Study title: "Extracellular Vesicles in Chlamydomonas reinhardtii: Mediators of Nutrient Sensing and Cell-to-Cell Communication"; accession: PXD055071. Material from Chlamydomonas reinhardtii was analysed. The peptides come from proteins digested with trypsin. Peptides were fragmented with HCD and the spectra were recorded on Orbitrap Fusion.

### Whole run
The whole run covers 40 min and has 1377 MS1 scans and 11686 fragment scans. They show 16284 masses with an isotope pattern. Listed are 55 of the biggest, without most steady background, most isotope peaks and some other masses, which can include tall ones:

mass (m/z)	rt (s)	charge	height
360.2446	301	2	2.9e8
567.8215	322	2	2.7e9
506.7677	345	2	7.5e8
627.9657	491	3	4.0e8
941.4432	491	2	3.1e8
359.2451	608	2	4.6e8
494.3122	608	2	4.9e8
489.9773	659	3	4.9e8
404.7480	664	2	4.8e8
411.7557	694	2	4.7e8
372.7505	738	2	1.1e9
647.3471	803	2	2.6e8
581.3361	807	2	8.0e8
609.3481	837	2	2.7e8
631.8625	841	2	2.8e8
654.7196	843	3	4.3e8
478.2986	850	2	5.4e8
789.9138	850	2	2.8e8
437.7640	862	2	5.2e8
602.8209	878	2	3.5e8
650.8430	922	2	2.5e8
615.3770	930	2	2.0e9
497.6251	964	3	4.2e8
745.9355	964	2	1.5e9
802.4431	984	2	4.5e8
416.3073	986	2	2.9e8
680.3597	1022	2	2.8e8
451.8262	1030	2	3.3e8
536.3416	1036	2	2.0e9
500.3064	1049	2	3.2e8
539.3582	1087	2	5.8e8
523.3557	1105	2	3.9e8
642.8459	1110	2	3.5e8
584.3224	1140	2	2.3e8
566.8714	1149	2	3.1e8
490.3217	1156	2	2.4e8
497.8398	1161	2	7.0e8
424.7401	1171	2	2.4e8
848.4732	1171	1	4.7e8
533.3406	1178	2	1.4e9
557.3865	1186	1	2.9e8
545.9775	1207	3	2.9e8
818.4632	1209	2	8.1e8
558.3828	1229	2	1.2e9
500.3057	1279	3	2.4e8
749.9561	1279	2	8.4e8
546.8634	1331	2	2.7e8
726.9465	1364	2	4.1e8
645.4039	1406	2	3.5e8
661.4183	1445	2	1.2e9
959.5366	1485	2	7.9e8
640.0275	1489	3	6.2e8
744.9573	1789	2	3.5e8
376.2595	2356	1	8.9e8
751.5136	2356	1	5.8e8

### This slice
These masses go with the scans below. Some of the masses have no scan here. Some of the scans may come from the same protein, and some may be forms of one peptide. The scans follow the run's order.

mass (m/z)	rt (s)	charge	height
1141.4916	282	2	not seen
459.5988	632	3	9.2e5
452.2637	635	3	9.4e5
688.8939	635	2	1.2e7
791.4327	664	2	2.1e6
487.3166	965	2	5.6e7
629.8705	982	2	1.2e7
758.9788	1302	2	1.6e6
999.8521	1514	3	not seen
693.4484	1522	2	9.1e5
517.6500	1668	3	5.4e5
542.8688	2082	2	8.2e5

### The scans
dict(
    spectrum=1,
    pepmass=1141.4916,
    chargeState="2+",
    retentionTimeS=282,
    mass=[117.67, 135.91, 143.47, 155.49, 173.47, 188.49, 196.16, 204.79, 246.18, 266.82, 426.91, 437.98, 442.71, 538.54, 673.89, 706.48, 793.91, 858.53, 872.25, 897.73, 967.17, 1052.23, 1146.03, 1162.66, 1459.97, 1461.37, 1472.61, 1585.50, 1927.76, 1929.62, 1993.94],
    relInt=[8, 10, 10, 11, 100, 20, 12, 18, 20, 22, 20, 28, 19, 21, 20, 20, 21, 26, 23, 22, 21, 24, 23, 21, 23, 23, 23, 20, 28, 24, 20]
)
Call: no reliable match

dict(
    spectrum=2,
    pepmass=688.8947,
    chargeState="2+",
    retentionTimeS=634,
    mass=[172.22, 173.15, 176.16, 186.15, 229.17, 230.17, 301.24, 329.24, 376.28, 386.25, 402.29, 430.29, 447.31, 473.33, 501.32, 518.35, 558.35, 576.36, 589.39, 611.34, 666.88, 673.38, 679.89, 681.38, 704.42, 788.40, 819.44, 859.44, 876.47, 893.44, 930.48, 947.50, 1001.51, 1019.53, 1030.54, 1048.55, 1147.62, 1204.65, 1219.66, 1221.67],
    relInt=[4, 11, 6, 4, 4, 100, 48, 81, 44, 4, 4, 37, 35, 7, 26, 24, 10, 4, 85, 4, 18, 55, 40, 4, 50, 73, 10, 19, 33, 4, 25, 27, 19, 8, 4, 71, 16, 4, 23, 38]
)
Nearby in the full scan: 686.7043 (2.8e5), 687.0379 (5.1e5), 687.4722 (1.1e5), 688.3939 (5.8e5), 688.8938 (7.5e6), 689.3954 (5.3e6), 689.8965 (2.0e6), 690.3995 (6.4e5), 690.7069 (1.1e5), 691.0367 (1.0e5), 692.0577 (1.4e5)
Call: [TMT6plex]-VTAGDDAAAK[TMT6plex]
Estimated probability: 0.99
Source protein: Uncharacterized protein (CHLRE_17g735350v5, A0A2K3CRC2)
Annotation:
y1 376.28
y2 447.31
y3 518.35
y4 589.39
y5 704.42
y6 819.44
y7 876.47
y8 947.50
y9 1048.55
b1 329.24
b2 430.29
b3 501.32
b4 558.35
b5 673.38
b6 788.40
b7 859.44
b8 930.48
b9 1001.51
y9-18 1030.54
a1 301.24
a2 402.29
a3 473.33
prec-18^2+ 679.89
tag ion 230.17

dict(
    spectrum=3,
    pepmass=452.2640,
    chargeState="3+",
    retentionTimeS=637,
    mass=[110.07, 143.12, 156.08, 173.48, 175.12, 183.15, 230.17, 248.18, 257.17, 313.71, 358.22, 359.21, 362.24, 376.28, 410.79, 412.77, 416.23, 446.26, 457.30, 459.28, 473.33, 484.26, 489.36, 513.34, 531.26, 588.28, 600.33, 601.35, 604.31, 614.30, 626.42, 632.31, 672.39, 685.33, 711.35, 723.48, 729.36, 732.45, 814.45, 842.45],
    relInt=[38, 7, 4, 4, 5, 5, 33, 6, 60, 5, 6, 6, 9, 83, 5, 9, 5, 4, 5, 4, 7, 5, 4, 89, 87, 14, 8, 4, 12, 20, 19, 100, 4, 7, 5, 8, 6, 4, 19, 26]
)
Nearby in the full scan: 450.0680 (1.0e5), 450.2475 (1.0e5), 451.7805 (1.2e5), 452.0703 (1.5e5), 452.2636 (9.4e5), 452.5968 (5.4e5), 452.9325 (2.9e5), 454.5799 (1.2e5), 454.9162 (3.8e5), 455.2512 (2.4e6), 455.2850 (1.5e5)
Call: [TMT6plex]-EGDTPLHK[TMT6plex]
Estimated probability: 0.99
Source protein: Uncharacterized protein (CHLRE_17g735350v5, A0A2K3CRC2)
Annotation:
y1 376.28
y2 513.34
y2^2+ 257.17
y3 626.42
y3^2+ 313.71
y4 723.48
y4^2+ 362.24
y5^2+ 412.77
b1 359.21
b3 531.26
b4 632.31
b5 729.36
b6 842.45
b4-18 614.30
b5-18 711.35
a4 604.31
a6 814.45
prec-18^3+ 446.26
imm. H 110.07
tag ion 230.17

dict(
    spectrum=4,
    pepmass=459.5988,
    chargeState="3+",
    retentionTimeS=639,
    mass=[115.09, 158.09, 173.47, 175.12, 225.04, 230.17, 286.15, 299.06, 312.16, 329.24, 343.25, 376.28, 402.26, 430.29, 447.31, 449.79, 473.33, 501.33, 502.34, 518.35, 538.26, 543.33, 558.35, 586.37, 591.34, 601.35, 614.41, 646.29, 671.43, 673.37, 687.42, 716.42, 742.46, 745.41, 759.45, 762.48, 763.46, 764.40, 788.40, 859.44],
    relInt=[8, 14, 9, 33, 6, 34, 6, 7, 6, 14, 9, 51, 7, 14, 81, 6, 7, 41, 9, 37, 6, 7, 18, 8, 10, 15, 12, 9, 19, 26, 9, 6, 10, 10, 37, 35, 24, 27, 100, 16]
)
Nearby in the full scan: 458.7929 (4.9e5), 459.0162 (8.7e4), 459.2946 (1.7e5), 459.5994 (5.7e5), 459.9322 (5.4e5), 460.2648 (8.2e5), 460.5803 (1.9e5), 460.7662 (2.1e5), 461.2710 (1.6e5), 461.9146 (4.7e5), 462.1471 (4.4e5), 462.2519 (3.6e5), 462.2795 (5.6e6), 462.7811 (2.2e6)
The same neutral mass as scan 2, at another charge and at about the same time. The peaks in common include scan 2's b3, b4, b5, b6, b7, y1, y2 and y3.
Call: [TMT6plex]-VTAGDDAAAK[TMT6plex]
Estimated probability: 0.99
Source protein: Uncharacterized protein (CHLRE_17g735350v5, A0A2K3CRC2)
Annotation:
y1 376.28
y2 447.31
y3 518.35
b1 329.24
b2 430.29
b3 501.33
b4 558.35
b5 673.37
b6 788.40
b7 859.44
a3 473.33
tag ion 230.17

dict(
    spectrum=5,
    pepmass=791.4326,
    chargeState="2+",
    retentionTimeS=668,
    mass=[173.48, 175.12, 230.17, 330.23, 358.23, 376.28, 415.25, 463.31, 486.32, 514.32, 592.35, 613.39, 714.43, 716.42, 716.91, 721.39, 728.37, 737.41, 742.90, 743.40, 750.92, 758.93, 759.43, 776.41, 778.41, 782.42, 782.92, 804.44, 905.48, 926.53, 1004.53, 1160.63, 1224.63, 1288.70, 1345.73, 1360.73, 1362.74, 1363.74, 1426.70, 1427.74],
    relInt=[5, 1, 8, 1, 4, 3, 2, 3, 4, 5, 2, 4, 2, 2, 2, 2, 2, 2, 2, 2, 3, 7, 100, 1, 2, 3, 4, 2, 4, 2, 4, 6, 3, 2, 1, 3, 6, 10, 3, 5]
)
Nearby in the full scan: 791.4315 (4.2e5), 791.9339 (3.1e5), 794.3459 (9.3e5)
Call: [TMT6plex]-QGVVTM[Oxidation]EESK[TMT6plex]
Estimated probability: 0.99
Source protein: Uncharacterized protein (CHLRE_07g339150v5, A8ITH8)
Annotation:
y1 376.28
y2 463.31
y3 592.35
y4 721.39
y9 1224.63
b1 358.23
b2 415.25
b3 514.32
b4 613.39
b5 714.43
y6-64 905.48
y9-64 1160.63
a1 330.23
a3 486.32
prec-64^2+ 759.43
prec-18^2+ 782.42
prec-17^2+ 782.92
tag ion 230.17

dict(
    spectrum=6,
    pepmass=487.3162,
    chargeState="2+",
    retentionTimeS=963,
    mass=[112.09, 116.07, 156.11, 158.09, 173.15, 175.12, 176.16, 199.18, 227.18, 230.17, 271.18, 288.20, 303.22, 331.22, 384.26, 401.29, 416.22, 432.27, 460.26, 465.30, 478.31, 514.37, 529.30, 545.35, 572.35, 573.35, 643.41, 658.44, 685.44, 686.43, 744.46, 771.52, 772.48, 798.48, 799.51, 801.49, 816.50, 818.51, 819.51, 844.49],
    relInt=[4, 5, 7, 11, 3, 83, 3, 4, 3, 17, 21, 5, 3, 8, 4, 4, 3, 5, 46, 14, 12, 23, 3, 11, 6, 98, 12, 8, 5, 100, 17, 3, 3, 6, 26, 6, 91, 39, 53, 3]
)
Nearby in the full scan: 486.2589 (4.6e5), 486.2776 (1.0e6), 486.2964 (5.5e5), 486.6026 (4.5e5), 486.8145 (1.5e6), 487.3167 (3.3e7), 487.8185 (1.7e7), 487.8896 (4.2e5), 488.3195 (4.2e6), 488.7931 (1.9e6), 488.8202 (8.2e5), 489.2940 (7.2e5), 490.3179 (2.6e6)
Call: not identified

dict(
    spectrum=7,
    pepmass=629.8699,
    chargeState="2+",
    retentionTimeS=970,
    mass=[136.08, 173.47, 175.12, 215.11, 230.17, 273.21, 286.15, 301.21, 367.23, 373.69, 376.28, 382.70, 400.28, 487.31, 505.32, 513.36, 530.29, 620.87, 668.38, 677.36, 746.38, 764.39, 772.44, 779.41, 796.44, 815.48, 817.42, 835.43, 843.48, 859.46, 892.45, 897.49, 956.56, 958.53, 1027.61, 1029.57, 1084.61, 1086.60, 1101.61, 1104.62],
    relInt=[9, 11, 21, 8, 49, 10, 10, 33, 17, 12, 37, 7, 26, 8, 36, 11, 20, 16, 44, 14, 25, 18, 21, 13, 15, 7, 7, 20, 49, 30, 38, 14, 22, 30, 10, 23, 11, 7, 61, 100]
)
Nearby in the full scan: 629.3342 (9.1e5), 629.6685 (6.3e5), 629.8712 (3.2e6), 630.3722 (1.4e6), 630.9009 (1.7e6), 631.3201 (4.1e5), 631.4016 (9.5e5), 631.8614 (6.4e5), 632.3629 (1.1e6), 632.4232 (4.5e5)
Call: [TMT6plex]-AVIDSGALAGR
Estimated probability: 0.99
Source protein: FAD-binding FR-type domain-containing protein (CHLRE_01g000350v5, A0A2K3E4N1)
Annotation:
y1 175.12
y5 487.31
y8 746.38
y8^2+ 373.69
y9 859.46
y10 958.53
b1 301.21
b2 400.28
b3 513.36
b6 772.44
b7 843.48
b8 956.56
b9 1027.61
b10 1084.61
y2-17 215.11
y3-17 286.15
a1 273.21
a7 815.48
prec-18^2+ 620.87
tag ion 230.17

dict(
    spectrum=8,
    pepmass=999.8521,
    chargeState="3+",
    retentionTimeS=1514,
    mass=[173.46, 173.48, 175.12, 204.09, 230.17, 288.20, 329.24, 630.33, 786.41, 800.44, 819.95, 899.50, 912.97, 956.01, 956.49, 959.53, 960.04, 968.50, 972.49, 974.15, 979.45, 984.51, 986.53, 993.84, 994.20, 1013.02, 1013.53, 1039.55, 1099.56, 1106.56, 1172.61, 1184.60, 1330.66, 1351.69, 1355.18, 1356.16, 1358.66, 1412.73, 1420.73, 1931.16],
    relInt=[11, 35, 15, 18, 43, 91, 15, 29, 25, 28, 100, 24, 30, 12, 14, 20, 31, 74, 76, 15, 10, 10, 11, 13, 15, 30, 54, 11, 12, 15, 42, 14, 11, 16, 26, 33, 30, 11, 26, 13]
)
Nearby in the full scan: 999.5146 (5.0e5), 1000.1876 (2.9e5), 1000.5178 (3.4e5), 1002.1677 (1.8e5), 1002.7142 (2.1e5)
Call: [TMT6plex]-VEGDGLVSADGEPPK[TMT6plex]DWPTQGDIR with an M+1 precursor
Estimated probability: 0.90
Source protein: Putative ABC transporter (CrMRP2, Q50JT7)
Annotation:
y1 175.12
y2 288.20
y7 786.41
y8 972.49
y12^2+ 819.95
y14^2+ 912.97
b1 329.24
b4 630.33
b6 800.44
b7 899.50
b8 986.53
b10 1172.61
b12 1358.66
b16^2+ 1013.02
b22^2+ 1355.18
b9-18 1039.55
a12 1330.66
prec-17^3+ 993.84
tag ion 230.17
b16^2+ isotope 1013.53

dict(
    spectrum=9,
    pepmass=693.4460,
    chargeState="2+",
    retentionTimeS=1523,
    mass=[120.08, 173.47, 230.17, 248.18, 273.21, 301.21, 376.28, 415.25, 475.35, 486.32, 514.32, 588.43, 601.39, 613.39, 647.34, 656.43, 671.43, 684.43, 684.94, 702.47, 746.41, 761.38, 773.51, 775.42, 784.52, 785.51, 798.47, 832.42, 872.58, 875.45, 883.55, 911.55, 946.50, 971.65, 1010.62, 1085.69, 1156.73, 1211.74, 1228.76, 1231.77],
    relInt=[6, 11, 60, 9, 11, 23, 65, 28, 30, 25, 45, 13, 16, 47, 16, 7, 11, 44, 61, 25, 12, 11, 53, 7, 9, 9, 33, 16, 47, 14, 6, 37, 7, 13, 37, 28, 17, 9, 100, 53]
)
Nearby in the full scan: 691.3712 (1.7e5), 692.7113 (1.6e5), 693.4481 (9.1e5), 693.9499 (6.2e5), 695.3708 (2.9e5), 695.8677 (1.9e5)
Call: [TMT6plex]-ANVVANLVK[TMT6plex]
Estimated probability: 0.99
Source protein: ACT domain-containing protein (CHLRE_01g055453v5, A0A2K3E8D8)
Annotation:
y1 376.28
y2 475.35
y3 588.43
y4 702.47
y5 773.51
y6 872.58
y7 971.65
y7^2+ 486.32
y8 1085.69
b1 301.21
b2 415.25
b3 514.32
b4 613.39
b5 684.43
b6 798.47
b7 911.55
b8 1010.62
a1 273.21
a7 883.55
prec-17^2+ 684.94
tag ion 230.17

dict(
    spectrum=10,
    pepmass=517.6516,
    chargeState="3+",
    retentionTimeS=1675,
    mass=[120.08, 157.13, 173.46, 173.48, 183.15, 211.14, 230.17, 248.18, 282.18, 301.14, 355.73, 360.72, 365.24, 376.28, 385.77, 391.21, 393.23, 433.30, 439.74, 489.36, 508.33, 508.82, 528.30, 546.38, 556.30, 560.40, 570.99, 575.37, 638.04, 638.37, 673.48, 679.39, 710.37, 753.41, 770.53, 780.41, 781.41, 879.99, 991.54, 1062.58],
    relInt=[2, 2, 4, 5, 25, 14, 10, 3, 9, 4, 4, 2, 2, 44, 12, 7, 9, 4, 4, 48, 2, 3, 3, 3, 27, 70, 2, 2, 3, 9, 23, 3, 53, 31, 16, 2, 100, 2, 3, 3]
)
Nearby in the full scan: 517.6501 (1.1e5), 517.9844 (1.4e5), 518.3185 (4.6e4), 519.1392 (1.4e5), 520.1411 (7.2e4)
Call: [TMT6plex]-YYPGAPLALK[TMT6plex]
Estimated probability: 0.99
Source protein: Putative ABC transporter (CrMRP2, Q50JT7)
Annotation:
y1 376.28
y2 489.36
y3 560.40
y4 673.48
y5 770.53
y5^2+ 385.77
b1 393.23
b2 556.30
b4 710.37
b5 781.41
b7 991.54
b8 1062.58
a1 365.24
a2 528.30
a5 753.41
PL-28 internal 183.15
PL internal 211.14
APL internal 282.18
tag ion 230.17

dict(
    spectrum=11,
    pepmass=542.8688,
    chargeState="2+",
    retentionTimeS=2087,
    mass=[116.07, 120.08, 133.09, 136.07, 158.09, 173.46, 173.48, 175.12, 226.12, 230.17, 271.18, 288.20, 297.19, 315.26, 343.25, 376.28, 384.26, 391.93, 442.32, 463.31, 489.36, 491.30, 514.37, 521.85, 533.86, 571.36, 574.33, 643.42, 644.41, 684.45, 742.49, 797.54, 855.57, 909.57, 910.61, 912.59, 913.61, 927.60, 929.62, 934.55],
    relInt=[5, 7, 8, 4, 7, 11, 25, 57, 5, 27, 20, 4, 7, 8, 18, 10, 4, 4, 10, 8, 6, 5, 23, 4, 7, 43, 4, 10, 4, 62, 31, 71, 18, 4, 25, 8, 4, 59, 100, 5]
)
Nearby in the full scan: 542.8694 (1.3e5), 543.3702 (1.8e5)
Call: [TMT6plex]-LVELLLR
Estimated probability: 0.95
Source protein: Uncharacterized protein (CHLRE_17g735350v5, A0A2K3CRC2)
Annotation:
y1 175.12
y2 288.20
y4 514.37
y5 643.42
y6 742.49
b1 343.25
b2 442.32
b3 571.36
b4 684.45
b5 797.54
b6 910.61
y1-17 158.09
y2-17 271.18
y3-17 384.26
a1 315.26
prec-18^2+ 533.86
tag ion 230.17

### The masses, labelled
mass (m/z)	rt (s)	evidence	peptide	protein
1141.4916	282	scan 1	unknown	-
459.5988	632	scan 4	[TMT6plex]-VTAGDDAAAK[TMT6plex]	Uncharacterized protein (A0A2K3CRC2)
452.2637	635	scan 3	[TMT6plex]-EGDTPLHK[TMT6plex]	Uncharacterized protein (A0A2K3CRC2)
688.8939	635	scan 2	[TMT6plex]-VTAGDDAAAK[TMT6plex]	Uncharacterized protein (A0A2K3CRC2)
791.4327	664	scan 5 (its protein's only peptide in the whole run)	[TMT6plex]-QGVVTM[Oxidation]EESK[TMT6plex]	Uncharacterized protein (A8ITH8) (rests on one peptide)
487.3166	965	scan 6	unknown	-
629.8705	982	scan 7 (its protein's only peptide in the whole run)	[TMT6plex]-AVIDSGALAGR	FAD-binding FR-type domain-containing protein (A0A2K3E4N1) (rests on one peptide)
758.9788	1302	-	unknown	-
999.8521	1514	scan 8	[TMT6plex]-VEGDGLVSADGEPPK[TMT6plex]DWPTQGDIR with an M+1 precursor	CrMRP2
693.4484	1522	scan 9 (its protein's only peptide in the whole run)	[TMT6plex]-ANVVANLVK[TMT6plex]	ACT domain-containing protein (A0A2K3E8D8) (rests on one peptide)
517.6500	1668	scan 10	[TMT6plex]-YYPGAPLALK[TMT6plex]	CrMRP2
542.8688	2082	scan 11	[TMT6plex]-LVELLLR	Uncharacterized protein (A0A2K3CRC2)

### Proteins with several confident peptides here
- Scans 2, 3, 4 and 11: 3 peptides of Uncharacterized protein (CHLRE_17g735350v5, A0A2K3CRC2). These scans cover residues 21-30, 165-171 and 314-321 of its 371 residues.
- Scans 8 and 10: 2 peptides of Putative ABC transporter (CrMRP2, Q50JT7). These scans cover residues 1139-1162 and 1170-1179 of its 1416 residues.